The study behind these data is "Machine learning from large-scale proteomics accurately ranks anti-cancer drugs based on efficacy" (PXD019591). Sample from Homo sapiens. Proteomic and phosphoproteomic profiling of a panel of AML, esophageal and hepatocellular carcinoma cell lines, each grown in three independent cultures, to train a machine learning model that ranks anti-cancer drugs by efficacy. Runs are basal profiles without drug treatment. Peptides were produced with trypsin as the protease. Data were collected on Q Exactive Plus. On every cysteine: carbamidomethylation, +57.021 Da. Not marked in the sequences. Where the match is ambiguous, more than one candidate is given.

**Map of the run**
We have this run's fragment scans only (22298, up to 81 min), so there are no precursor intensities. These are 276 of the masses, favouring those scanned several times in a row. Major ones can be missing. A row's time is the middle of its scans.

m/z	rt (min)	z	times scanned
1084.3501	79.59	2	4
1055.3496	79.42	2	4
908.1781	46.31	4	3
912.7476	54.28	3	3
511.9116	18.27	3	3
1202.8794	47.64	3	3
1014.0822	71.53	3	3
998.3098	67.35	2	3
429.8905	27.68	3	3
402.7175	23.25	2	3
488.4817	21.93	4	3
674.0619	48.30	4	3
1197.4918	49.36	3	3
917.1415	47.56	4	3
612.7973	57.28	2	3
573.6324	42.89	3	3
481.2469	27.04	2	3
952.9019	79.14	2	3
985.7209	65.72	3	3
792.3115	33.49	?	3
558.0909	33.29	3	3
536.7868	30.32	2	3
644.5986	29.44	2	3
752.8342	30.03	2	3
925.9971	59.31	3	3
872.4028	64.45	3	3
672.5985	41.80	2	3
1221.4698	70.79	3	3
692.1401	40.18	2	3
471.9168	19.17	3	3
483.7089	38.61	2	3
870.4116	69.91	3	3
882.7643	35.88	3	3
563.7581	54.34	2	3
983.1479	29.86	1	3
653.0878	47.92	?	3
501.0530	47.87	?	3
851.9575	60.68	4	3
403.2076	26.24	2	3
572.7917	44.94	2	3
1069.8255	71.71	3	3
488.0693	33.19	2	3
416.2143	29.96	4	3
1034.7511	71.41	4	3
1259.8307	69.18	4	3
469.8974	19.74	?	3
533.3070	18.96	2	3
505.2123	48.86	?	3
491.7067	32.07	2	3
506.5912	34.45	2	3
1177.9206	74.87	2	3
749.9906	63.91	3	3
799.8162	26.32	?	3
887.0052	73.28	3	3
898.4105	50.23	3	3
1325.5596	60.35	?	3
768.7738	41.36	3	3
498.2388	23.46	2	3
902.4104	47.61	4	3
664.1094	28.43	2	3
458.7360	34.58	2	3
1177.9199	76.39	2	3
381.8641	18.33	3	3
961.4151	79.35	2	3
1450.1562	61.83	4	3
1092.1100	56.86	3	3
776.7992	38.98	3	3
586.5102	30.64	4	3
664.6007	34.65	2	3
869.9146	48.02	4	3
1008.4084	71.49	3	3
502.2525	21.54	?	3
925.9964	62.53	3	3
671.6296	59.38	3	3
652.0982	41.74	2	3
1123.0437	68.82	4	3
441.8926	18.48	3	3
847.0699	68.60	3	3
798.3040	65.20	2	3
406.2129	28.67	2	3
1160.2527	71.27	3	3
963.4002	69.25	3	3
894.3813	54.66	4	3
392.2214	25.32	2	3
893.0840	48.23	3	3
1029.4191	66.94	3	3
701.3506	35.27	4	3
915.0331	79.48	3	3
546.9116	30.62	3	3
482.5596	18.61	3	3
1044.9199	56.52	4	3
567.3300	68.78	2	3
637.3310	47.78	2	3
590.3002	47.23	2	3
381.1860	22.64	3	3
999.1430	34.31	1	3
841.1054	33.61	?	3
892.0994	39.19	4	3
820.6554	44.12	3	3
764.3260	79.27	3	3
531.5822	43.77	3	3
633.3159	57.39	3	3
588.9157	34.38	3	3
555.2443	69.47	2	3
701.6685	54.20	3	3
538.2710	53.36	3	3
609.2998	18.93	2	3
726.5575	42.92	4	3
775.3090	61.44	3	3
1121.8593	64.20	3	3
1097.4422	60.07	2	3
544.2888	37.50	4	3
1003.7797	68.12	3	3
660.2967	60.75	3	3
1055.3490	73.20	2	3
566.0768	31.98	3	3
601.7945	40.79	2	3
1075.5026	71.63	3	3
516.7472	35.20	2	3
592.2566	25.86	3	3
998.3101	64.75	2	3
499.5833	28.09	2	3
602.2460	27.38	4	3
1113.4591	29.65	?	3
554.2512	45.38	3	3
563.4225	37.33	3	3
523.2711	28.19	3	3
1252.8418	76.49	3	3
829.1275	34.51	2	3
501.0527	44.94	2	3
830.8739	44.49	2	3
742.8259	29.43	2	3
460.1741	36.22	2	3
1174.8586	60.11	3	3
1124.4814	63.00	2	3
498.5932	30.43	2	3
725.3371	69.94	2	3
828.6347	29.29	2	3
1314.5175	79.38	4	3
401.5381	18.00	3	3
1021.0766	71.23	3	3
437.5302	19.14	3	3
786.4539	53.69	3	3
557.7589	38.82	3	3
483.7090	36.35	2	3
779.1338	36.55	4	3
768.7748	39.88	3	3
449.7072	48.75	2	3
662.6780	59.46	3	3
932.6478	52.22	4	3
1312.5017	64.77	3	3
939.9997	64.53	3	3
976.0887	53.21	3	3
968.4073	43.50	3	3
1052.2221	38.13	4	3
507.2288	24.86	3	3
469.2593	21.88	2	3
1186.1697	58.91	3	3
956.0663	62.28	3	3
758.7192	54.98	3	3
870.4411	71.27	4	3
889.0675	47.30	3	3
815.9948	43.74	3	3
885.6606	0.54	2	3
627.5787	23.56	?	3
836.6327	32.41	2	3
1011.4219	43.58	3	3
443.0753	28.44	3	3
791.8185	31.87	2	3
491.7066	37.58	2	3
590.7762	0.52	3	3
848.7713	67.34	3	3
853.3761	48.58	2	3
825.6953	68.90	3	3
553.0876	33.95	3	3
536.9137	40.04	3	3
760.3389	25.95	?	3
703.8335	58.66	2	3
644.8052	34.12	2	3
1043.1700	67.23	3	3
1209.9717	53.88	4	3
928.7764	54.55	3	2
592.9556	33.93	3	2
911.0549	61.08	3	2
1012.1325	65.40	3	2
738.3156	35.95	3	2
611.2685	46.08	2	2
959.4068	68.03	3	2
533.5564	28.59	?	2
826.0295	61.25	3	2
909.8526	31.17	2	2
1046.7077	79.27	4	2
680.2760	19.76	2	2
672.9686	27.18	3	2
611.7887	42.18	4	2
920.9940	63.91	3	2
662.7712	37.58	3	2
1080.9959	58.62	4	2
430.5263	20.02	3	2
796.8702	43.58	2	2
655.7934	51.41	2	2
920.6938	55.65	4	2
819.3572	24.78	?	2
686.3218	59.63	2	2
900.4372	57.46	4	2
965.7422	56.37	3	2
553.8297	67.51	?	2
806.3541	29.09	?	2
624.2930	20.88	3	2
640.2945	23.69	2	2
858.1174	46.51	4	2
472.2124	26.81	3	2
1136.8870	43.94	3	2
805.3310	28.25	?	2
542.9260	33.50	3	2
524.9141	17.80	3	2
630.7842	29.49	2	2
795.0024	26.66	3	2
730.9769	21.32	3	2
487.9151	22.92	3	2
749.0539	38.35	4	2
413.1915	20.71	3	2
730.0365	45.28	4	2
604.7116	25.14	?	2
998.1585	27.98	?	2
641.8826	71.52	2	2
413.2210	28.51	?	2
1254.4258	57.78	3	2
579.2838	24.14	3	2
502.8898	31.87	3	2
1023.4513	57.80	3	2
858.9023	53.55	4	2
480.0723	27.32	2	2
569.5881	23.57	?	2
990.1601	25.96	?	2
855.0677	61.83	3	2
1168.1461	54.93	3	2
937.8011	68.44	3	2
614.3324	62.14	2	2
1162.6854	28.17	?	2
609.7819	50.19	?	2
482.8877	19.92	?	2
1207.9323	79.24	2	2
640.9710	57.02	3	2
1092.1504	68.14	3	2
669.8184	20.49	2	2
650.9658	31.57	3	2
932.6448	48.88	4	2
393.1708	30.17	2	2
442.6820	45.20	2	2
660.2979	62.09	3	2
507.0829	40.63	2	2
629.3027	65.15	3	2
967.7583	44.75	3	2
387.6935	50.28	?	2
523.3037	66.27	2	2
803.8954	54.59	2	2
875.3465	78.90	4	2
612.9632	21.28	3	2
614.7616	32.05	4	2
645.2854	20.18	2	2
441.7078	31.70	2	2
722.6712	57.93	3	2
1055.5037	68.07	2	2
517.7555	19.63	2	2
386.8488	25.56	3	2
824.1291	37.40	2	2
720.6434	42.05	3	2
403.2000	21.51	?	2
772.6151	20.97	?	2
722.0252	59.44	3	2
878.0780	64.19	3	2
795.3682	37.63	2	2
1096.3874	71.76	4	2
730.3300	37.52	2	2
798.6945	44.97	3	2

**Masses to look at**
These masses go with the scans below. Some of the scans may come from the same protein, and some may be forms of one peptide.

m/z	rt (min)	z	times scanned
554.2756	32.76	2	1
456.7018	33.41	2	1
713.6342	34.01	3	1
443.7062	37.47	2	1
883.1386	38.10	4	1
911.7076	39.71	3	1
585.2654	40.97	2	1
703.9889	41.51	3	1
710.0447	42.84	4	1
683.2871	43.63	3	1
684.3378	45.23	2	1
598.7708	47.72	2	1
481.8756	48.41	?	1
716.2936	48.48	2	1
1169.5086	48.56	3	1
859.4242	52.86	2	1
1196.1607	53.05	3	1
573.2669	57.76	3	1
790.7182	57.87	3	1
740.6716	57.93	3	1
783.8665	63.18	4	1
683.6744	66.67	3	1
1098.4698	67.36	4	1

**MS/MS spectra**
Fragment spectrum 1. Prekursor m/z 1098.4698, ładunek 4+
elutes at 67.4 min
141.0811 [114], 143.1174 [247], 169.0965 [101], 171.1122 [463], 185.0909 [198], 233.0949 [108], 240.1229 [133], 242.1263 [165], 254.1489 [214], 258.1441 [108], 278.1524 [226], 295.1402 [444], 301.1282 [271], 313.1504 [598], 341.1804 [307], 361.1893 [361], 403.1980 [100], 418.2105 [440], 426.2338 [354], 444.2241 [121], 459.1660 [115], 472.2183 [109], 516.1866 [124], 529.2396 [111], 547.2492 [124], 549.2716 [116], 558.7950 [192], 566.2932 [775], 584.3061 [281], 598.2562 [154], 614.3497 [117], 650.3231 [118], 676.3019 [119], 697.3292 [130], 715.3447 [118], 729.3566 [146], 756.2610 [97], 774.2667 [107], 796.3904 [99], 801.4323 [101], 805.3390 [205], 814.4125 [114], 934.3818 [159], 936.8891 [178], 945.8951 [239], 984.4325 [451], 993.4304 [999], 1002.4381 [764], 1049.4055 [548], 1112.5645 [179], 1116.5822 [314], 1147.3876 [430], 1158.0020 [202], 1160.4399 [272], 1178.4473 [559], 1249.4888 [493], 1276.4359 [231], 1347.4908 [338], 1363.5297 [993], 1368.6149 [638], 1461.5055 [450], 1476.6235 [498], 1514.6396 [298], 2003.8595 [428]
Assigned peaks: 278.1524 (y2), 459.1660 (y3), 516.1866 (y4), 774.2667 (y6), 1147.3876 (y9), 1276.4359 (y10), 1461.5055 (y12), 171.1122 (b2), 258.1441 (b3), 945.8951 (b18++), 2003.8595 (b19), 1002.4381 (b19++), 361.1893 (y3-H3PO4), 418.2105 (y4-H3PO4), 547.2492 (y5-H3PO4), 676.3019 (y6-H3PO4), 756.2610 (y6-H2O), 805.3390 (y7-H3PO4), 934.3818 (y8-H3PO4), 1049.4055 (y9-H3PO4), 1178.4473 (y10-H3PO4), 1249.4888 (y11-H3PO4), 1363.5297 (y12-H3PO4), 1476.6235 (y13-H3PO4), 341.1804 (b4-H2O), 472.2183 (b5-H2O), 936.8891 (b18-H2O++), 993.4304 (b19-H2O++), 143.1174 (a2), 185.0909 (internal-PS), 233.0949 (internal-TM), 295.1402 (internal-PSQ-H2O), 313.1504 (internal-PSQ), 403.1980 (internal-LGTM), 426.2338 (internal-LPSQ), 584.3061 (internal-PSQLGT)
Top hit: VASTMTDGANTMIEHDDTLPSQLGTMVINAEDEEEEGT[+79.9663]MK
Certainty: high, 90%
Source protein: Serine/threonine-protein kinase 4 (STK4, Q13043)

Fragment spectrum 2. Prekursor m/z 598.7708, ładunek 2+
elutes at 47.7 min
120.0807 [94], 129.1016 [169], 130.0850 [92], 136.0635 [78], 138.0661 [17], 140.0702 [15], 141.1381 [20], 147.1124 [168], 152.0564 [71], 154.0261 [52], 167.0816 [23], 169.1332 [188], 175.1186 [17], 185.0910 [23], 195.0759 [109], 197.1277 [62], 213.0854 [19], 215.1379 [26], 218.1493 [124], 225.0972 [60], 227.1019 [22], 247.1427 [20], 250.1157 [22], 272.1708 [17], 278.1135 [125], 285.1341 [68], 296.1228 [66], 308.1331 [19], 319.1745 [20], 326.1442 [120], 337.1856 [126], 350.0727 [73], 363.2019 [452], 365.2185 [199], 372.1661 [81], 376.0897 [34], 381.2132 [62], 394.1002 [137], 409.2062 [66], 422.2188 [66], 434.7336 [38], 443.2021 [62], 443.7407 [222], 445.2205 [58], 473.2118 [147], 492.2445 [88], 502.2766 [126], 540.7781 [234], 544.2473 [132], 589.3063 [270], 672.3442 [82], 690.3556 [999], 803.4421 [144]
Assigned peaks: 147.1124 (y1), 218.1493 (y2), 365.2185 (y3), 502.2766 (y4), 589.3063 (y5), 690.3556 (y6), 803.4421 (y7), 213.0854 (b2), 394.1002 (b3), 129.1016 (y1-H2O), 130.0850 (y1-NH3), 672.3442 (y6-H2O), 443.7407 (y8-H3PO4++), 195.0759 (b2-H2O), 296.1228 (b3-H3PO4), 376.0897 (b3-H2O), 409.2062 (b4-H3PO4), 185.0910 (a2), 197.1277 (internal-IT-H2O), 215.1379 (internal-IT), 225.0972 (internal-SH), 285.1341 (internal-HF), 308.1331 (internal-TSH-H2O), 326.1442 (internal-TSH), 372.1661 (internal-SHF), 443.2021 (internal-SHFA), 473.2118 (internal-TSHF), 120.0807 (imm. F)
Top hit: [-17.0265]-QTT[+79.9663]ITSHFAK
Certainty: moderate, 80%
Other candidates: [-17.0265]-QT[+79.9663]TITSHFAK - very low, 15%
Source protein: DNA (cytosine-5)-methyltransferase 1 (DNMT1, P26358)

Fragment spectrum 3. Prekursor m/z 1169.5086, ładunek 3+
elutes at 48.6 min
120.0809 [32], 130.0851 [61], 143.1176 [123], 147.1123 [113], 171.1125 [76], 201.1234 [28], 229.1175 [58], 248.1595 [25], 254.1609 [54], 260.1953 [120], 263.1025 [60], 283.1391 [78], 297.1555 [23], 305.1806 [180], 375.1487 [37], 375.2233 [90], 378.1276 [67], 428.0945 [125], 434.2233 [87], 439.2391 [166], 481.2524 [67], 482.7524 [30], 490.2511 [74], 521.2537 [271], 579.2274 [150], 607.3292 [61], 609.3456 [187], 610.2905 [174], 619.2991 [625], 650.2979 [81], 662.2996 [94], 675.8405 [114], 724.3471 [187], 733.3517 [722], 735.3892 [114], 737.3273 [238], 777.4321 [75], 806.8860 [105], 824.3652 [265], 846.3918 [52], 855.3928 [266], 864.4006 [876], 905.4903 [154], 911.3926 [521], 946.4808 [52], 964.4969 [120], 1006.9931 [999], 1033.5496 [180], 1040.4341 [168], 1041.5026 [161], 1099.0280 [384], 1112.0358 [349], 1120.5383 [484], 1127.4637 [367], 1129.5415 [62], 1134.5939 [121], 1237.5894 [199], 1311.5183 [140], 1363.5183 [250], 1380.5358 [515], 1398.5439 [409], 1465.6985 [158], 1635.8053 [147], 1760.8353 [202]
Assigned peaks: 147.1123 (y1), 248.1595 (y2), 305.1806 (y3), 434.2233 (y4), 521.2537 (y5), 650.2979 (y6), 737.3273 (y7), 824.3652 (y8), 911.3926 (y9), 1040.4341 (y10), 1127.4637 (y11), 171.1125 (b2), 609.3456 (b6), 777.4321 (b8), 905.4903 (b9), 1033.5496 (b11), 1134.5939 (b12), 1635.8053 (b17), 130.0851 (y1-NH3), 1311.5183 (y13-H3PO4), 1398.5439 (y14-H3PO4), 143.1176 (a2), 283.1391 (internal-PGQ), 297.1555 (internal-PAQ), 375.1487 (internal-TGTD), 378.1276 (internal-DFD), 439.2391 (internal-PGQR), 607.3292 (internal-PGQRPA), 120.0809 (imm. F)
Top hit: VAPGQRPAQGATGTDLDFDLSS[+79.9663]DSESSSESEGTK
Certainty: moderate, 80%
Other candidates: VAPGQRPAQGATGTDLDFDLS[+79.9663]SDSESSSESEGTK - very low, 15%
Source protein: RNA polymerase II subunit A C-terminal domain phosphatase (CTDP1, Q9Y5B0)

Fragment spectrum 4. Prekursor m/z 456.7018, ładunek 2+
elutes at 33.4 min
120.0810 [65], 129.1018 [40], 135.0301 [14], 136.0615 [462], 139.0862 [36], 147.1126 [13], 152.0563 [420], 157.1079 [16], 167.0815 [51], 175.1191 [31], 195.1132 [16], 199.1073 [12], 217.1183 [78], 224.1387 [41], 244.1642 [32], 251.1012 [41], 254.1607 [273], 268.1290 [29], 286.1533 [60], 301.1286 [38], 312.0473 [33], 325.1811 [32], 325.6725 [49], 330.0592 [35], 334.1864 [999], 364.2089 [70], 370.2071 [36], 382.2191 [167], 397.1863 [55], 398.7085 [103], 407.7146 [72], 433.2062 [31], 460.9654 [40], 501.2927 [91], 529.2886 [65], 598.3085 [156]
Assigned peaks: 217.1183 (y2), 254.1607 (b2), 382.2191 (b3), 529.2886 (b4), 199.1073 (y2-H2O), 433.2062 (y4-H3PO4), 364.2089 (b3-H2O), 598.3085 (b5-H3PO4), 501.2927 (a4), 407.7146 (parent-H3PO4++), 120.0810 (imm. F)
Top hit: RPQFS[+79.9663]PT
Certainty: very high, 98%
Source protein: HEAT repeat-containing protein 3 (HEATR3, Q7Z4Q2)

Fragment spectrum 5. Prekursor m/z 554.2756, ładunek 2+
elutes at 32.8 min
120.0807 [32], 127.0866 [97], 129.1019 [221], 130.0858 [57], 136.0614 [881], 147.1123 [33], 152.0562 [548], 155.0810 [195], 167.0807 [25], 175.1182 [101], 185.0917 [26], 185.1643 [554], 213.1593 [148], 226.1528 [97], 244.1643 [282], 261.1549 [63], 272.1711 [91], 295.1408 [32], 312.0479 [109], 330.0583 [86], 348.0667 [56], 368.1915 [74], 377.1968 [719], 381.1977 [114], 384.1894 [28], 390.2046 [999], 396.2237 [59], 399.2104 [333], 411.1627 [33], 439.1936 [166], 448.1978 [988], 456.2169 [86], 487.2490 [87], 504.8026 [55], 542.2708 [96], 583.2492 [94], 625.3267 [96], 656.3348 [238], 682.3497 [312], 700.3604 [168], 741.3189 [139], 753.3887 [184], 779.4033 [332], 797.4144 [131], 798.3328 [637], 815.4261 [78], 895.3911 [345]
Assigned peaks: 147.1123 (y1), 244.1643 (y2), 411.1627 (y3), 583.2492 (y5), 741.3189 (y7), 798.3328 (y8), 895.3911 (y9), 448.1978 (y9++), 213.1593 (b2), 129.1019 (y1-H2O), 130.0858 (y1-NH3), 226.1528 (y2-H2O), 700.3604 (y8-H3PO4), 797.4144 (y9-H3PO4), 399.2104 (y9-H3PO4++), 439.1936 (y9-H2O++), 185.1643 (a2), 384.1894 (internal-PGGTA)
Top hit: VLPGGTATS[+79.9663]PK
Certainty: very high, 98%
Source protein: Zinc finger protein 687 (ZNF687, Q8N1G0)

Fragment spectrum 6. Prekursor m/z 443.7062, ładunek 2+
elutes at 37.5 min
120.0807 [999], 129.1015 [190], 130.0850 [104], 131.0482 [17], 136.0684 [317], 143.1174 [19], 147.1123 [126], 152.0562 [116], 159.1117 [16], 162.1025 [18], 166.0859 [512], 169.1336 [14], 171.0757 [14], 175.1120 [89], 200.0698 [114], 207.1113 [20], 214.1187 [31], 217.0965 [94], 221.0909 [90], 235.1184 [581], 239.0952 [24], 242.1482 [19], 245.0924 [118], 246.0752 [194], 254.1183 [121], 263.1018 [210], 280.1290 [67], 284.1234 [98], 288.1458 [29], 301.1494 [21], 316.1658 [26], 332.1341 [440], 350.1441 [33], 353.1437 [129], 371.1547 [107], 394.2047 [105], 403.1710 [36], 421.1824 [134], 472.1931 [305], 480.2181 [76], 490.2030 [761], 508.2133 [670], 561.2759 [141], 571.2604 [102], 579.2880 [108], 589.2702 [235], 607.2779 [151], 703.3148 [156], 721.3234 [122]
Assigned peaks: 166.0859 (y1), 280.1290 (y2), 235.1184 (b2), 350.1441 (b3), 421.1824 (b4), 508.2133 (b5), 607.2779 (b6), 721.3234 (b7), 263.1018 (y2-NH3), 332.1341 (b3-H2O), 403.1710 (b4-H2O), 490.2030 (b5-H2O), 589.2702 (b6-H2O), 703.3148 (b7-H2O), 480.2181 (a5), 579.2880 (a6), 214.1187 (internal-VN), 284.1234 (internal-PDA), 301.1494 (internal-SVN), 371.1547 (internal-PDAS), 120.0807 (imm. F)
Top hit: HPDASVNF
Certainty: very high, 99%
Source protein: High mobility group protein B1 (HMGB1, P09429)

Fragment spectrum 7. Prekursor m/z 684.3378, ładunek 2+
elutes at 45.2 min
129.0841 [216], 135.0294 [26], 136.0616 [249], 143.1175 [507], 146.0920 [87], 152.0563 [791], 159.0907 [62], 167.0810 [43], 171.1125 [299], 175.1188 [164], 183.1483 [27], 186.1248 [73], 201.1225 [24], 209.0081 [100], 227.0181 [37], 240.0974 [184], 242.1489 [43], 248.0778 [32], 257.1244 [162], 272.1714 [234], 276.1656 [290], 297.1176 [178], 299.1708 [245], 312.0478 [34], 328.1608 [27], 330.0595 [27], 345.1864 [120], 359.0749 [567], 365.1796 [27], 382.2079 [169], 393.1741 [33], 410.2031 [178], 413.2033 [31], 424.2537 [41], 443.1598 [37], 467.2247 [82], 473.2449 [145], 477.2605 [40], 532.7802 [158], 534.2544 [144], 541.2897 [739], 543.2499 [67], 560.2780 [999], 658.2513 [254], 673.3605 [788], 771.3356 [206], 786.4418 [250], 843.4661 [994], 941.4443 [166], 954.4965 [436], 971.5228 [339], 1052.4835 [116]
Assigned peaks: 175.1188 (y1), 276.1656 (y2), 443.1598 (y3), 658.2513 (y5), 771.3356 (y6), 941.4443 (y8), 171.1125 (b2), 299.1708 (b3), 345.1864 (y3-H3PO4), 473.2449 (y4-H3PO4), 560.2780 (y5-H3PO4), 673.3605 (y6-H3PO4), 786.4418 (y7-H3PO4), 843.4661 (y8-H3PO4), 971.5228 (y9-H3PO4), 1052.4835 (y9-NH3), 410.2031 (b4-NH3), 467.2247 (b5-NH3), 143.1175 (a2), 201.1225 (internal-LS), 242.1489 (internal-IQ), 257.1244 (internal-QQ)
Top hit: GIQQGLLSQS[+79.9663]TR
Certainty: high, 95%
Source protein: Polymerase delta-interacting protein 3 (POLDIP3, Q9BY77)

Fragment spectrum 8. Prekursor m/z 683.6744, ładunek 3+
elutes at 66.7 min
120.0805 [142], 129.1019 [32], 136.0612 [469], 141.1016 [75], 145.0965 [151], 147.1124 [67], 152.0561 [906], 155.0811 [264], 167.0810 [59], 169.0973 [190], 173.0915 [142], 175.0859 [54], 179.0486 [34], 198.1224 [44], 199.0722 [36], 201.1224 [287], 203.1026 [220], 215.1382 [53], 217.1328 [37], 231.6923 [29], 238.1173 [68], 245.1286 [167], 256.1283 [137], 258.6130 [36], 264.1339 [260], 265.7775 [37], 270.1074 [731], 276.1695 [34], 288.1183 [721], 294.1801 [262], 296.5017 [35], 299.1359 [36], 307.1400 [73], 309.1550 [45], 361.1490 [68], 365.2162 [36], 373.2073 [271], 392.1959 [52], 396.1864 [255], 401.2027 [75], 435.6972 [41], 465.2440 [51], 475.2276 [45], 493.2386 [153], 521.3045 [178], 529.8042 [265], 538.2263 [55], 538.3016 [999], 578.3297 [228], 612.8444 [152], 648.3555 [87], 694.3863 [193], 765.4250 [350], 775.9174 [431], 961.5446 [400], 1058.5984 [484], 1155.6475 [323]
Assigned peaks: 147.1124 (y1), 294.1801 (y2), 538.3016 (y4), 694.3863 (y6), 765.4250 (y7), 961.5446 (y9), 1058.5984 (y10), 529.8042 (y10++), 1155.6475 (y11), 578.3297 (y11++), 173.0915 (b2), 288.1183 (b3), 401.2027 (b4), 129.1019 (y1-H2O), 276.1695 (y2-H2O), 612.8444 (y12-H3PO4++), 648.3555 (y13-H3PO4++), 775.9174 (y16-H3PO4++), 155.0811 (b2-H2O), 270.1074 (b3-H2O), 145.0965 (a2), 373.2073 (a4), 141.1016 (internal-PA-CO), 169.0973 (internal-PA), 217.1328 (internal-PF-CO), 238.1173 (internal-PAS-H2O), 245.1286 (internal-PF), 256.1283 (internal-PAS), 365.2162 (internal-PPVA), 392.1959 (internal-PFF), 521.3045 (internal-PPVAGV), 120.0805 (imm. F)
Top hit: ATDIPASAS[+79.9663]PPPVAGVPFFK
Certainty: very high, 98%
Source protein: Zinc finger protein 687 (ZNF687, Q8N1G0)

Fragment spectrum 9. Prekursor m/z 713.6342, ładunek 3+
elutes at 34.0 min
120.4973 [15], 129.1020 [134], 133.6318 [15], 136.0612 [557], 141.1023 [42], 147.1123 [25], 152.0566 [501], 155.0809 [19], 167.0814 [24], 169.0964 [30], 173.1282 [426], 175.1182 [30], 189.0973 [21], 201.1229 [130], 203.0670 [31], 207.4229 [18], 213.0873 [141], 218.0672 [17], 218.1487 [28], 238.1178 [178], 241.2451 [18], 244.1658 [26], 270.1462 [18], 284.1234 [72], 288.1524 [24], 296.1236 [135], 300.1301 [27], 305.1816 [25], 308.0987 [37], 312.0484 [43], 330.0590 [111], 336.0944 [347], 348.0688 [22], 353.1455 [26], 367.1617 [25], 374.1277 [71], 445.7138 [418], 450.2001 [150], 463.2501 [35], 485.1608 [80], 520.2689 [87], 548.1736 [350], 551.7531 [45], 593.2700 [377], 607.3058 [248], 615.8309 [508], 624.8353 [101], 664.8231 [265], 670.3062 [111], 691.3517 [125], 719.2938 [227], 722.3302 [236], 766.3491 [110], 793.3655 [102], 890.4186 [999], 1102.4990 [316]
Assigned peaks: 147.1123 (y1), 218.1487 (y2), 305.1816 (y3), 463.2501 (y5), 520.2689 (y6), 607.3058 (y7), 722.3302 (y8), 793.3655 (y9), 890.4186 (y10), 445.7138 (y10++), 1102.4990 (y12), 551.7531 (y12++), 719.2938 (y15++), 201.1229 (b2), 288.1524 (b3), 129.1020 (y1-H2O), 593.2700 (y13-H3PO4++), 670.3062 (y15-H3PO4++), 270.1462 (b3-H2O), 173.1282 (a2), 141.1023 (internal-PA-CO), 155.0809 (internal-PG), 169.0964 (internal-PA), 203.0670 (internal-SD), 213.0873 (internal-PD), 284.1234 (internal-DPA), 300.1301 (internal-NGQ), 336.0944 (internal-PGT[+79.9663]), 374.1277 (internal-SDNG), 548.1736 (internal-PGT[+79.9663]PD)
Top hit: SLSDNGQPGT[+79.9663]PDPADSGGTSAK
Certainty: very high, 99%
Source protein: Small subunit processome component 20 homolog (UTP20, O75691)

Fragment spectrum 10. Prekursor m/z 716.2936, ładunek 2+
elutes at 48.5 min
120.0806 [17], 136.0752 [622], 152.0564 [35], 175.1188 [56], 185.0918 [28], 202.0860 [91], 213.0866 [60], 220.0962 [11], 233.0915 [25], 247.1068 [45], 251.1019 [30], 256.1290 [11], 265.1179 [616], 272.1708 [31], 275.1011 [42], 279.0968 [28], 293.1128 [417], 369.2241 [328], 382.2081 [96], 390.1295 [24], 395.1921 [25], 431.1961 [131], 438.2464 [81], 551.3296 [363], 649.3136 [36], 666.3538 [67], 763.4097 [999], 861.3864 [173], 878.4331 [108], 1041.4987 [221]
Assigned peaks: 175.1188 (y1), 272.1708 (y2), 369.2241 (y3), 861.3864 (y7), 431.1961 (y7++), 293.1128 (b2), 438.2464 (y4-H3PO4), 551.3296 (y5-H3PO4), 666.3538 (y6-H3PO4), 763.4097 (y7-H3PO4), 382.2081 (y7-H3PO4++), 878.4331 (y8-H3PO4), 1041.4987 (y9-H3PO4), 275.1011 (b2-H2O), 265.1179 (a2), 185.0918 (internal-DP-CO), 213.0866 (internal-DP), 251.1019 (internal-YD-CO), 279.0968 (internal-YD), 136.0752 (imm. Y)
Top hit: YEYDPDIS[+79.9663]PPR
Certainty: very high, 99%
Source protein: BUD13 homolog (BUD13, Q9BRD0)

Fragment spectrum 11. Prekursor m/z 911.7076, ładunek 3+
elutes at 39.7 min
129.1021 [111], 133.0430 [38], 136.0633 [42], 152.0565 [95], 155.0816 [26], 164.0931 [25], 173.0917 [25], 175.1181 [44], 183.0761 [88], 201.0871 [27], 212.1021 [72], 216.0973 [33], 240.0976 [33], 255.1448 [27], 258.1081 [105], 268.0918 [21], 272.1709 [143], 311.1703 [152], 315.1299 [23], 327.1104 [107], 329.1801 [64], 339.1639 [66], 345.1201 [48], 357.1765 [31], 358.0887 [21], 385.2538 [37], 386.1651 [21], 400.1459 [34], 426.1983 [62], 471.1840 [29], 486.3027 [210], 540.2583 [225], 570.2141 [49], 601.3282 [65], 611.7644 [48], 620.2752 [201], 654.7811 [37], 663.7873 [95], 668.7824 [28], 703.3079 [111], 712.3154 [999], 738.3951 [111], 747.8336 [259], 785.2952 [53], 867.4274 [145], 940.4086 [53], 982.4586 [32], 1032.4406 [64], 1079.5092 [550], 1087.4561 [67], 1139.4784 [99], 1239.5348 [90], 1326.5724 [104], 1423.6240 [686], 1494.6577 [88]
Assigned peaks: 175.1181 (y1), 272.1709 (y2), 385.2538 (y3), 486.3027 (y4), 601.3282 (y5), 738.3951 (y6), 867.4274 (y7), 982.4586 (y8), 1079.5092 (y9), 540.2583 (y9++), 1239.5348 (y10), 620.2752 (y10++), 1326.5724 (y11), 663.7873 (y11++), 1423.6240 (y12), 712.3154 (y12++), 1494.6577 (y13), 747.8336 (y13++), 940.4086 (y17++), 201.0871 (b2), 258.1081 (b3), 357.1765 (b4), 255.1448 (y2-NH3), 611.7644 (y10-NH3++), 654.7811 (y11-H2O++), 703.3079 (y12-H2O++), 1032.4406 (y19-H3PO4++), 183.0761 (b2-H2O), 240.0976 (b3-H2O), 339.1639 (b4-H2O), 426.1983 (b5-H2O), 173.0917 (a2), 329.1801 (a4), 216.0973 (internal-SQ), 315.1299 (internal-AEN), 327.1104 (internal-PSC-H2O), 345.1201 (internal-PSC), 386.1651 (internal-AENA), 133.0430 (imm. C(cam))
Top hit: EAGVSQS[+79.9663]DAENAAPSCPDEHDTLPR
Certainty: high, 90%
Other candidates: EAGVS[+79.9663]QSDAENAAPSCPDEHDTLPR - very low, 10%
Source protein: Zinc finger protein 335 (ZNF335, Q9H4Z2)

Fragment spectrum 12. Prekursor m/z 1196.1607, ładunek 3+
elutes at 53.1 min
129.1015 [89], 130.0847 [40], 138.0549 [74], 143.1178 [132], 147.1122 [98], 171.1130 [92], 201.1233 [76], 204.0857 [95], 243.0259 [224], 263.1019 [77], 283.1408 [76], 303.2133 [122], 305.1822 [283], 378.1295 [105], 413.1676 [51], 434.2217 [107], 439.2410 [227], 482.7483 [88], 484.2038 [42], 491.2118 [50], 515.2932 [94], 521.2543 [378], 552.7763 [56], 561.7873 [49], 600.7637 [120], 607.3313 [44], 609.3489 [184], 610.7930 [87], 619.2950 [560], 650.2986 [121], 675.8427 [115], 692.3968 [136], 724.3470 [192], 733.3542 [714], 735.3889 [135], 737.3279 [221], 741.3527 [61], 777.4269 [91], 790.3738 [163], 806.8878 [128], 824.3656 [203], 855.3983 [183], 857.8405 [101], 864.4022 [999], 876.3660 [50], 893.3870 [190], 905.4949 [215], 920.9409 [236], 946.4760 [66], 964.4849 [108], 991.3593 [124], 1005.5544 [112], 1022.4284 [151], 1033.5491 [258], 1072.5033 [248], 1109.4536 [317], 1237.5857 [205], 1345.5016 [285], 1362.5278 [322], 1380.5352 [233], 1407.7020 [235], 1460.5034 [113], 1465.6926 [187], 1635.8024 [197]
Assigned peaks: 147.1122 (y1), 305.1822 (y3), 434.2217 (y4), 521.2543 (y5), 650.2986 (y6), 737.3279 (y7), 824.3656 (y8), 991.3593 (y9), 171.1130 (b2), 609.3489 (b6), 777.4269 (b8), 905.4949 (b9), 1033.5491 (b11), 1407.7020 (b15), 1635.8024 (b17), 129.1015 (y1-H2O), 130.0847 (y1-NH3), 893.3870 (y9-H3PO4), 1022.4284 (y10-H3PO4), 1109.4536 (y11-H3PO4), 143.1178 (a2), 1005.5544 (a11), 283.1408 (internal-PGQ), 378.1295 (internal-DFD), 439.2410 (internal-PGQR), 491.2118 (internal-DLDF), 607.3313 (internal-PGQRPA)
Top hit: VAPGQRPAQGATGTDLDFDLS[+79.9663]SDSES[+79.9663]SSESEGTK
Certainty: low, 50%
Other candidates: VAPGQRPAQGATGTDLDFDLSS[+79.9663]DSES[+79.9663]SSESEGTK - very low, 35%
Source protein: RNA polymerase II subunit A C-terminal domain phosphatase (CTDP1, Q9Y5B0)

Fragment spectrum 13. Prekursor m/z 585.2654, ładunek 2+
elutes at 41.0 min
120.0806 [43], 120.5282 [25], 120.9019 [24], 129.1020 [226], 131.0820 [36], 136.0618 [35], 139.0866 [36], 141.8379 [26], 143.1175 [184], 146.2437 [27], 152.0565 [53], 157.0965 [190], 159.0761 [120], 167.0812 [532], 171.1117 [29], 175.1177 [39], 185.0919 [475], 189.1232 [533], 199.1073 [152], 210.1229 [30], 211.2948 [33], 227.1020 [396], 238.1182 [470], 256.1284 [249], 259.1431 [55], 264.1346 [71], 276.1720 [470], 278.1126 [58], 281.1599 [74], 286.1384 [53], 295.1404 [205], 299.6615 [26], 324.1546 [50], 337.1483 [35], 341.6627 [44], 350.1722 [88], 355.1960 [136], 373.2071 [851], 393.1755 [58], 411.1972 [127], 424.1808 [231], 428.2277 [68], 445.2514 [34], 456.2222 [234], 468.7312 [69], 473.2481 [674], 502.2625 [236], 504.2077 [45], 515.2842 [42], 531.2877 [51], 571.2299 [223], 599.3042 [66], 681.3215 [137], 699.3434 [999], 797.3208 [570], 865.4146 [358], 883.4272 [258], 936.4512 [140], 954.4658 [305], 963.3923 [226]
Assigned peaks: 189.1232 (y2), 373.2071 (y4), 599.3042 (y6), 276.1720 (b2), 571.2299 (b4), 797.3208 (b6), 171.1117 (y2-H2O), 355.1960 (y4-H2O), 259.1431 (b2-NH3), 473.2481 (b4-H3PO4), 699.3434 (b6-H3PO4), 350.1722 (b6-H3PO4++), 883.4272 (b8-H3PO4), 963.3923 (b8-H2O), 954.4658 (b9-H3PO4), 131.0820 (internal-SA-CO), 157.0965 (internal-PS-CO), 159.0761 (internal-SA), 167.0812 (internal-PS-H2O), 185.0919 (internal-PS), 199.1073 (internal-PE-CO), 227.1020 (internal-PE), 238.1182 (internal-PSA-H2O), 256.1284 (internal-PSA), 324.1546 (internal-PEP), 120.0806 (imm. F)
Top hit: KFS[+79.9663]QPEPSAV
Certainty: very high, 99%
Source protein: PML-RARA-regulated adapter molecule 1 (PRAM1, Q96QH2)

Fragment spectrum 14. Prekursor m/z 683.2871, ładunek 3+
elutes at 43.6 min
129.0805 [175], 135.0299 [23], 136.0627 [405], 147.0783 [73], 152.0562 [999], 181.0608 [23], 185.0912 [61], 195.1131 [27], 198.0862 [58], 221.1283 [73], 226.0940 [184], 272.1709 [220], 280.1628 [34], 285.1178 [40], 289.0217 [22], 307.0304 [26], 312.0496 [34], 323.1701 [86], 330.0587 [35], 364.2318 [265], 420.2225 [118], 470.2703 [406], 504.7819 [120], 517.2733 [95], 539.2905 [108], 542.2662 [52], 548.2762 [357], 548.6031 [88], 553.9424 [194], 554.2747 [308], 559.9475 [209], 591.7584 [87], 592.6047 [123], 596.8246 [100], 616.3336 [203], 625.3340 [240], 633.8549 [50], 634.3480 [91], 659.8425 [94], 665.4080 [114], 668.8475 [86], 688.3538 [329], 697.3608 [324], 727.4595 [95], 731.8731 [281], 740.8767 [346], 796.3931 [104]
Assigned peaks: 272.1709 (y2), 727.4595 (y6), 364.2318 (y6++), 470.2703 (y8++), 504.7819 (y9-H3PO4++), 596.8246 (y11-H3PO4++), 625.3340 (y12-H3PO4++), 668.8475 (y13-H3PO4++), 697.3608 (y14-H3PO4++), 740.8767 (y15-H3PO4++)
Top hit: S[+79.9663]SSQSGSGPSS[+79.9663]PDSVLRPR
Certainty: low, 50%
Other candidates: SS[+79.9663]SQSGSGPSS[+79.9663]PDSVLRPR - very low, 25%; SSS[+79.9663]QSGSGPSS[+79.9663]PDSVLRPR - very low, 20%
Source protein: Leucine-rich repeat and calponin homology domain-containing protein 4 (LRCH4, O75427)

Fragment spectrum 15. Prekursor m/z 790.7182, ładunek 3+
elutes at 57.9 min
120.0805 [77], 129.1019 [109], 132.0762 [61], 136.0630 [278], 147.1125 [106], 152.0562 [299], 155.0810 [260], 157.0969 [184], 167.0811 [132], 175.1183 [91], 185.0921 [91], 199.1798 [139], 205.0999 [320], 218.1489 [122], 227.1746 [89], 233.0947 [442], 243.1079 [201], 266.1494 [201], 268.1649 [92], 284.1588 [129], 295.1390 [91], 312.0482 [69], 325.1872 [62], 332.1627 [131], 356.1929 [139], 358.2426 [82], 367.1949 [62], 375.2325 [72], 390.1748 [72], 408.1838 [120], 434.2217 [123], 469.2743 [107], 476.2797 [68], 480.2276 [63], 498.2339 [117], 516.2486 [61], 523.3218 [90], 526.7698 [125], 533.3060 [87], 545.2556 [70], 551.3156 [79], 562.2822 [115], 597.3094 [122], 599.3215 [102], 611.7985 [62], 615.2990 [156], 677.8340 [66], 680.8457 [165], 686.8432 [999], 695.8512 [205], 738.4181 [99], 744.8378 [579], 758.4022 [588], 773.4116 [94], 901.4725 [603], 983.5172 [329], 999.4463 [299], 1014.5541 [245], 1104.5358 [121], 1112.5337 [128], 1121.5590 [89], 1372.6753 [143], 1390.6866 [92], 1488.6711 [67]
Assigned peaks: 147.1125 (y1), 243.1079 (b4), 356.1929 (b5), 469.2743 (b6), 983.5172 (b10), 1390.6866 (b13), 695.8512 (b13++), 1112.5337 (b20++), 129.1019 (y1-H2O), 1372.6753 (b13-H2O), 686.8432 (b13-H2O++)
Top hit: GGGALLGDRWILT[+79.9663]AAHT[+79.9663]IYPK
Certainty: very low, 30%
Other candidates: GGGALLGDRWILT[+79.9663]AAHT[+79.9663]LYPK - very low, 25%; GGGALLGDRWILT[+79.9663]AAHTIY[+79.9663]PK - very low, 20%; GGGALLGDRWILTAAHT[+79.9663]IY[+79.9663]PK - very low, 10%
Source protein: Complement C1r subcomponent-like protein (C1RL, Q9NZP8) (or a close relative)

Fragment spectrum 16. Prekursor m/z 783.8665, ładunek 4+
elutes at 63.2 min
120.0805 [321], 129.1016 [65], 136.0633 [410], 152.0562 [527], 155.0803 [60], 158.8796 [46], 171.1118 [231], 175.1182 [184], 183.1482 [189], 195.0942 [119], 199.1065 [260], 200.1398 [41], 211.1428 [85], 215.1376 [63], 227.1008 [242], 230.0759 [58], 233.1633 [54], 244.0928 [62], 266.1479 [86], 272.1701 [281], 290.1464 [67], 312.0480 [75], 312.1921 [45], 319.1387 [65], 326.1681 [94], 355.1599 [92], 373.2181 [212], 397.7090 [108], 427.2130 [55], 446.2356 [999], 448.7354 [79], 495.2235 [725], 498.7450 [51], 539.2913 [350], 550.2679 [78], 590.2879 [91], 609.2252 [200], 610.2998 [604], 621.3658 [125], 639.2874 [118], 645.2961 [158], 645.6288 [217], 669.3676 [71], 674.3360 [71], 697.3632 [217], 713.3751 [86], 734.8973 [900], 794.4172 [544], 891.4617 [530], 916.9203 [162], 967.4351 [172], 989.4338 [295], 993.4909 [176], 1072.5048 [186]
Assigned peaks: 175.1182 (y1), 373.2181 (y3), 319.1387 (y5++), 989.4338 (y9), 495.2235 (y9++), 199.1065 (b2), 312.1921 (b3), 427.2130 (b4), 967.4351 (b18++), 645.2961 (b18+++), 1072.5048 (b20++), 539.2913 (y5-H3PO4), 697.3632 (y7-H3PO4), 794.4172 (y8-H3PO4), 397.7090 (y8-H3PO4++), 891.4617 (y9-H3PO4), 446.2356 (y9-H3PO4++), 171.1118 (a2), 155.0803 (internal-GP), 183.1482 (internal-PL-CO), 211.1428 (internal-PL), 227.1008 (internal-PE), 326.1681 (internal-PLD), 609.2252 (internal-PGDHSD), 120.0805 (imm. F), 645.6288 (b18+++ 13C)
Top hit: TPLDLFAHFGPEPGDHSDPLPPSAPS[+79.9663]PTR
Certainty: high, 90%
Source protein: Zinc finger protein 687 (ZNF687, Q8N1G0)

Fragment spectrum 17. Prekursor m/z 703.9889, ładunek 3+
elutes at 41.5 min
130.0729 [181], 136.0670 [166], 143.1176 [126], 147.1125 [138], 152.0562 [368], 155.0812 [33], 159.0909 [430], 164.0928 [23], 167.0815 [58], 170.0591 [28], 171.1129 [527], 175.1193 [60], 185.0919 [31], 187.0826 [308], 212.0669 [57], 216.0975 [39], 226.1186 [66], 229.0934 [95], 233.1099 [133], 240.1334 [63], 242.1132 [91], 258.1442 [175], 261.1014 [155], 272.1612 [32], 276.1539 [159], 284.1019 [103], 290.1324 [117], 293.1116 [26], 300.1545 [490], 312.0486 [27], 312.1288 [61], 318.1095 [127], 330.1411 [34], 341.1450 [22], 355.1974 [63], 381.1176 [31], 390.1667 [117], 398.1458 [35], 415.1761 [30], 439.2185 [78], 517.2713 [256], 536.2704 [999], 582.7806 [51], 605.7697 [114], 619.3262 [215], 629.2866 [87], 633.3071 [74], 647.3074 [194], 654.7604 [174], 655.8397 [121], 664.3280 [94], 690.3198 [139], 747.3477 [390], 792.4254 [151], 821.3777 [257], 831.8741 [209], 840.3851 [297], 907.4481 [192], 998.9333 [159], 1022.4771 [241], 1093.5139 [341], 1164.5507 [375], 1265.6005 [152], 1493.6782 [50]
Assigned peaks: 147.1125 (y1), 276.1539 (y2), 439.2185 (y3), 536.2704 (y4), 664.3280 (y5), 792.4254 (y6), 907.4481 (y7), 1022.4771 (y8), 1093.5139 (y9), 1164.5507 (y10), 582.7806 (y10++), 1265.6005 (y11), 633.3071 (y11++), 690.3198 (y12++), 1493.6782 (y13), 747.3477 (y13++), 840.3851 (y14++), 998.9333 (y17++), 171.1129 (b2), 300.1545 (b3), 258.1442 (y2-H2O), 647.3074 (y5-NH3), 831.8741 (y14-NH3++), 143.1176 (a2), 272.1612 (a3), 216.0975 (internal-NT), 226.1186 (internal-QP), 229.0934 (internal-NN), 293.1116 (internal-YE), 312.1288 (internal-NNT-H2O), 318.1095 (internal-GEM), 330.1411 (internal-NNT), 390.1667 (internal-PYE), 159.0909 (imm. W)
Top hit: LGEMWNNTAADDKQPYEK
Certainty: very high, 99%
Source protein: High mobility group protein B1 (HMGB1, P09429)

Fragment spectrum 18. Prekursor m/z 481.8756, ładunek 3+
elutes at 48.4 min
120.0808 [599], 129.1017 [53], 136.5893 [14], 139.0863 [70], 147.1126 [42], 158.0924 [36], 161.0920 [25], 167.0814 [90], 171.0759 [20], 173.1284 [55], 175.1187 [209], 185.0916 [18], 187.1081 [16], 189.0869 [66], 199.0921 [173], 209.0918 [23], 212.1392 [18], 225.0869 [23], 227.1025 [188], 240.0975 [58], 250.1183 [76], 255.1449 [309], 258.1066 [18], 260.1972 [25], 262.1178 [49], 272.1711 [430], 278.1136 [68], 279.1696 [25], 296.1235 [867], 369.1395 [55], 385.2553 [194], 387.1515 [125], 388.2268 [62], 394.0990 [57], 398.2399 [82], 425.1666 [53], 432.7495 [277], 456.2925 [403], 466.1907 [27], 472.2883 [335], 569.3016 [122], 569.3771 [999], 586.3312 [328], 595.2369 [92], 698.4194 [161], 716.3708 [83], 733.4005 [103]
Assigned peaks: 175.1187 (y1), 272.1711 (y2), 136.5893 (y2++), 385.2553 (y3), 472.2883 (y4), 586.3312 (y5), 733.4005 (y6), 189.0869 (b2), 158.0924 (y1-NH3), 255.1449 (y2-NH3), 569.3016 (y5-NH3), 716.3708 (y6-NH3), 171.0759 (b2-H2O), 258.1066 (b3-H3PO4), 387.1515 (b4-H3PO4), 161.0920 (a2), 209.0918 (internal-EP-H2O), 227.1025 (internal-EP), 262.1178 (internal-FN), 394.0990 (internal-S[+79.9663]EP), 120.0808 (imm. F)
Top hit: TSS[+79.9663]EPEFNSLPR
Certainty: high, 90%
Source protein: PML-RARA-regulated adapter molecule 1 (PRAM1, Q96QH2)

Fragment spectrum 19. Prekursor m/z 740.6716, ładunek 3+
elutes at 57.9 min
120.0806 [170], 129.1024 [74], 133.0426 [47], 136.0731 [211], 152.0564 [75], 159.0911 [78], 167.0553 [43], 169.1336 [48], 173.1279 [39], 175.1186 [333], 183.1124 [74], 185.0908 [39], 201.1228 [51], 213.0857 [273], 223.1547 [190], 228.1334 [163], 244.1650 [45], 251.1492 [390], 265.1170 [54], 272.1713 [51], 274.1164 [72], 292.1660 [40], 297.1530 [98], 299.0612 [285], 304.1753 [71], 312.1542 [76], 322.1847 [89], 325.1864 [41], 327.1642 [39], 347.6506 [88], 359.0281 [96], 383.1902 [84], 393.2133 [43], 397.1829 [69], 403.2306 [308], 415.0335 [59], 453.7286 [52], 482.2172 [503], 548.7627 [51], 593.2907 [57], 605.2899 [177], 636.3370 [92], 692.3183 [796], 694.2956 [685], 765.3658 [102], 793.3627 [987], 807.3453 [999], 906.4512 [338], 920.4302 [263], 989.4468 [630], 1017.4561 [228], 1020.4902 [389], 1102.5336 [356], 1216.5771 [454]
Assigned peaks: 175.1186 (y1), 403.2306 (y3), 605.2899 (y5), 692.3183 (y6), 807.3453 (y7), 920.4302 (y8), 251.1492 (b2), 322.1847 (b3), 482.2172 (b4), 694.2956 (b6), 347.6506 (b6++), 793.3627 (b7), 397.1829 (b7++), 906.4512 (b8), 453.7286 (b8++), 1020.4902 (b9), 989.4468 (y9-H3PO4), 1102.5336 (y10-H3PO4), 1216.5771 (y11-H3PO4), 304.1753 (b3-H2O), 223.1547 (a2), 765.3658 (a7), 185.0908 (internal-PD-CO), 213.0857 (internal-PD), 228.1334 (internal-LN), 312.1542 (internal-PDV), 133.0426 (imm. C(cam))
Top hit: HLACPDVLNLS[+79.9663]LDSSDVER
Certainty: very high, 99%
Source protein: Cysteine protease ATG4B (ATG4B, Q9Y4P1)

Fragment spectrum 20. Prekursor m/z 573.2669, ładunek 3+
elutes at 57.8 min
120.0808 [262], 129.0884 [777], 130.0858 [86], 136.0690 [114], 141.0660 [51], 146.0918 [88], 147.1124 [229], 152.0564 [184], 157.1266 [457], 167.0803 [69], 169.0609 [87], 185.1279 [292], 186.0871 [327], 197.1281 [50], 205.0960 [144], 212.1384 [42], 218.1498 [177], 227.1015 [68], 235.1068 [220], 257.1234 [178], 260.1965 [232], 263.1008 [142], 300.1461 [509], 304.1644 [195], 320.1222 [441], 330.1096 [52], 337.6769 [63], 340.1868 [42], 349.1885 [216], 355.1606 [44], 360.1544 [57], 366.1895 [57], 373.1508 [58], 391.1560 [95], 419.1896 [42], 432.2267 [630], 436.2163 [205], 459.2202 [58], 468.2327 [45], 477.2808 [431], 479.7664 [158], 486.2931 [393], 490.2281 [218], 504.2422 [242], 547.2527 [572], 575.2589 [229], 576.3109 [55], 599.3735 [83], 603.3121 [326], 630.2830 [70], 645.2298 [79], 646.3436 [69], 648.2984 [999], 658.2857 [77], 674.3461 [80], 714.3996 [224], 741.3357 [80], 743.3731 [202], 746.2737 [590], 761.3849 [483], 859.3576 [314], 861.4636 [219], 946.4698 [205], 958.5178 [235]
Assigned peaks: 147.1124 (y1), 218.1498 (y2), 349.1885 (y3), 645.2298 (y5), 746.2737 (y6), 859.3576 (y7), 185.1279 (b2), 504.2422 (b5), 603.3121 (b6), 674.3461 (b7), 130.0858 (y1-NH3), 432.2267 (y4-H3PO4), 547.2527 (y5-H3PO4), 648.2984 (y6-H3PO4), 761.3849 (y7-H3PO4), 946.4698 (y9-H3PO4), 186.0871 (internal-GQ), 205.0960 (internal-FG), 235.1068 (internal-DF-CO), 257.1234 (internal-AGQ), 263.1008 (internal-DF), 304.1644 (internal-FGV), 320.1222 (internal-DFG), 419.1896 (internal-DFGV), 120.0808 (imm. F)
Top hit: LADFGVAGQLTDT[+79.9663]MAK
Certainty: very high, 99%
Source protein: Serine/threonine-protein kinase 4 (STK4, Q13043) (or a close relative)

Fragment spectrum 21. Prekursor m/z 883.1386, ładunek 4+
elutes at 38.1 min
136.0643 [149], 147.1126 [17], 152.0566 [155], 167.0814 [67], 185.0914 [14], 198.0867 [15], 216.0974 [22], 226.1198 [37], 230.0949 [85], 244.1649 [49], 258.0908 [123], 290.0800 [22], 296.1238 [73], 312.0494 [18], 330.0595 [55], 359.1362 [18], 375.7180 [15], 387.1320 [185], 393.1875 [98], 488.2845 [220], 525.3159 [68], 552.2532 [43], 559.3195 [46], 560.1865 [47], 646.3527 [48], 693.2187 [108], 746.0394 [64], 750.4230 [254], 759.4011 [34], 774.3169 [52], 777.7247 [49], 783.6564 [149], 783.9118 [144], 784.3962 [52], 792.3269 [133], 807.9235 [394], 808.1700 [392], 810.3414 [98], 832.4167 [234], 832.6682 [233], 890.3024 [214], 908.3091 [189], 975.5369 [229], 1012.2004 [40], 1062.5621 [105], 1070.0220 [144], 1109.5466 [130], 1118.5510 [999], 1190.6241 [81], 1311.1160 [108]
Assigned peaks: 147.1126 (y1), 525.3159 (y4), 750.4230 (y6), 375.7180 (y6++), 975.5369 (y8), 1062.5621 (y9), 1190.6241 (y11), 1070.0220 (y20++), 1118.5510 (y21++), 746.0394 (y21+++), 693.2187 (b6), 908.3091 (b8), 1109.5466 (y21-H2O++), 393.1875 (b4-H3PO4), 560.1865 (b5-H2O), 810.3414 (b8-H3PO4), 890.3024 (b8-H2O), 167.0814 (internal-PS-H2O), 185.0914 (internal-PS), 198.0867 (internal-SQ-H2O), 216.0974 (internal-SQ), 226.1198 (internal-QP), 230.0949 (internal-PC-CO), 258.0908 (internal-PC), 290.0800 (internal-CE), 387.1320 (internal-PCE)
Top hit: HS[+79.9663]SVSDSQPCEPPSVGTEYSQGASPQPQHQLK
Certainty: low, 50%
Other candidates: HSS[+79.9663]VSDSQPCEPPSVGTEYSQGASPQPQHQLK - very low, 30%; HSSVS[+79.9663]DSQPCEPPSVGTEYSQGASPQPQHQLK - very low, 5%
Source protein: Homeobox protein cut-like 1 (CUX1, P39880)

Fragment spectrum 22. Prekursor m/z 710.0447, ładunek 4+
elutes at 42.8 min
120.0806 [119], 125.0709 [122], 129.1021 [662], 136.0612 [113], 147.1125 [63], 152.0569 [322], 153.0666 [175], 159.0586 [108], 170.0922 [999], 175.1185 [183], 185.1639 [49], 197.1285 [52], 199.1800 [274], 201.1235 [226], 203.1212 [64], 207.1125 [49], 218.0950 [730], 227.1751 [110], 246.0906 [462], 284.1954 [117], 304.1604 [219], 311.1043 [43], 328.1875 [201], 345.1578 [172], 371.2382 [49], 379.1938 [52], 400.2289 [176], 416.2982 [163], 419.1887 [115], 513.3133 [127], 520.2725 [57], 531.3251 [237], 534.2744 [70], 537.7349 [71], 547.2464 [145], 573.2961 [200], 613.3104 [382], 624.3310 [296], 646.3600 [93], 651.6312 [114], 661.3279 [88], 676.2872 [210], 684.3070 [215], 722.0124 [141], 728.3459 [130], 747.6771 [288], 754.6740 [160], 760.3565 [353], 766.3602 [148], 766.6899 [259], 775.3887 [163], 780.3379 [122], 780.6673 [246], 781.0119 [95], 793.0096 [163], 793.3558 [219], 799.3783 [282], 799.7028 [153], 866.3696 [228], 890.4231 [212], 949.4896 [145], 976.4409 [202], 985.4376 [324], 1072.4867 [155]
Assigned peaks: 147.1125 (y1), 416.2982 (y3), 531.3251 (y4), 646.3600 (y5), 775.3887 (y6), 890.4231 (y7), 246.0906 (b2), 345.1578 (b3), 129.1021 (y1-H2O), 513.3133 (y4-H2O), 379.1938 (y6-H2O++), 537.7349 (y9-H3PO4++), 218.0950 (a2), 328.1875 (internal-VDL)
Top hit: NMVDLVNTHHLHS[+79.9663]SS[+79.9663]DDEDDRLK
Certainty: very low, 35%
Other candidates: NMVDLVNTHHLHSS[+79.9663]S[+79.9663]DDEDDRLK - very low, 25%; NMVDLVNT[+79.9663]HHLHSSS[+79.9663]DDEDDRLK - very low, 10%; NMVDLVNTHHLHS[+79.9663]S[+79.9663]SDDEDDRLK - very low, 10%; none of these - very low, 20%
Source protein: Serine/threonine-protein phosphatase 6 regulatory subunit 1 (PPP6R1, Q9UPN7), if the peptide is right

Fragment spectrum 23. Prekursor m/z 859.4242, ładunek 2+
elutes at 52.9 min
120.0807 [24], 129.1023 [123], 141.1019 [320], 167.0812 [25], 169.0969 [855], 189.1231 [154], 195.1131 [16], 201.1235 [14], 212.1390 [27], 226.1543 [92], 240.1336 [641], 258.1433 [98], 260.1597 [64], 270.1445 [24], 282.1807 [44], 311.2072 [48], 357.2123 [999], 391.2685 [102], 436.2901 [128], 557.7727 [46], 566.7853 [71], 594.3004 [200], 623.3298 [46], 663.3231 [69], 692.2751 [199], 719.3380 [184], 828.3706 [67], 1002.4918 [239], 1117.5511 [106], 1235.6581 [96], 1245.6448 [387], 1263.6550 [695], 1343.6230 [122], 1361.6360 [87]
Assigned peaks: 189.1231 (y2), 260.1597 (y3), 357.2123 (y4), 226.1543 (b2), 436.2901 (b4), 1361.6360 (b13), 1263.6550 (b13-H3PO4), 1343.6230 (b13-H2O), 240.1336 (internal-PAA), 282.1807 (internal-LPA)
Top hit: KPPLPSSASES[+79.9663]SLPAAV
Certainty: very low, 25%
Other candidates: KPPLPSSAS[+79.9663]ESSLPAAV - very low, 20%; KPPLPSS[+79.9663]ASESSLPAAV - very low, 20%; KPPLPS[+79.9663]SASESSLPAAV - very low, 20%; none of these - very low, 15%
Source protein: PML-RARA-regulated adapter molecule 1 (PRAM1, Q96QH2)

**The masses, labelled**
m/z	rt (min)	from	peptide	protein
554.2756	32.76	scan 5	VLPGGTATS[+79.9663]PK	ZNF687
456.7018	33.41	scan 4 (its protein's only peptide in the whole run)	RPQFS[+79.9663]PT	HEATR3 (rests on one peptide)
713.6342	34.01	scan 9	SLSDNGQPGT[+79.9663]PDPADSGGTSAK	UTP20
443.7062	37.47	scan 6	HPDASVNF	HMGB1
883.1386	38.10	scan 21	HS[+79.9663]SVSDSQPCEPPSVGTEYSQGASPQPQHQLK (site uncertain)	CUX1
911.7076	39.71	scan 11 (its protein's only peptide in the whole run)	EAGVSQS[+79.9663]DAENAAPSCPDEHDTLPR (site uncertain)	ZNF335 (rests on one peptide)
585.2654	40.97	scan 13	KFS[+79.9663]QPEPSAV	PRAM1
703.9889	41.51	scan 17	LGEMWNNTAADDKQPYEK	HMGB1
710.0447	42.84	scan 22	NMVDLVNTHHLHS[+79.9663]SS[+79.9663]DDEDDRLK (only a guess)	PPP6R1, if the peptide is right
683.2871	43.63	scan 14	S[+79.9663]SSQSGSGPSS[+79.9663]PDSVLRPR (site uncertain)	LRCH4
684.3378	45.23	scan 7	GIQQGLLSQS[+79.9663]TR	POLDIP3
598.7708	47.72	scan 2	[-17.0265]-QTT[+79.9663]ITSHFAK (site uncertain)	DNMT1
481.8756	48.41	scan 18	TSS[+79.9663]EPEFNSLPR	PRAM1
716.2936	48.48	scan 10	YEYDPDIS[+79.9663]PPR	BUD13
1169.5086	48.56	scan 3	VAPGQRPAQGATGTDLDFDLSS[+79.9663]DSESSSESEGTK (site uncertain)	CTDP1
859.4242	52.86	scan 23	KPPLPSSASES[+79.9663]SLPAAV (site uncertain)	PRAM1
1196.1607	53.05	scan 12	VAPGQRPAQGATGTDLDFDLS[+79.9663]SDSES[+79.9663]SSESEGTK (site uncertain)	CTDP1
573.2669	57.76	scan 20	LADFGVAGQLTDT[+79.9663]MAK	STK4 (or a close relative)
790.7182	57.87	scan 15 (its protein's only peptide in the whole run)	GGGALLGDRWILT[+79.9663]AAHT[+79.9663]IYPK (site uncertain)	C1RL (or a close relative) (rests on one peptide)
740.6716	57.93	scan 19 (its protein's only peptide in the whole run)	HLACPDVLNLS[+79.9663]LDSSDVER	ATG4B (rests on one peptide)
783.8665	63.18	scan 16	TPLDLFAHFGPEPGDHSDPLPPSAPS[+79.9663]PTR	ZNF687
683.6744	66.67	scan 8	ATDIPASAS[+79.9663]PPPVAGVPFFK	ZNF687
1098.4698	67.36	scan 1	VASTMTDGANTMIEHDDTLPSQLGTMVINAEDEEEEGT[+79.9663]MK	STK4

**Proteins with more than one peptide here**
- Scans 1 and 20: 2 peptides of Serine/threonine-protein kinase 4 (STK4, Q13043). These scans cover residues 165-180 and 343-382 of its 487 residues. 1 of the peptides could also come from a close relative.
- Scans 5, 8 and 16: 3 peptides of Zinc finger protein 687 (ZNF687, Q8N1G0). These scans cover residues 158-186, 245-264 and 425-435 of its 1237 residues.
- Scans 6 and 17: 2 peptides of High mobility group protein B1 (HMGB1, P09429). These scans cover residues 31-38 and 129-146 of its 215 residues.
- Scans 13, 18 and 23: 3 peptides of PML-RARA-regulated adapter molecule 1 (PRAM1, Q96QH2). These scans cover residues 332-343, 356-365 and 381-397 of its 670 residues.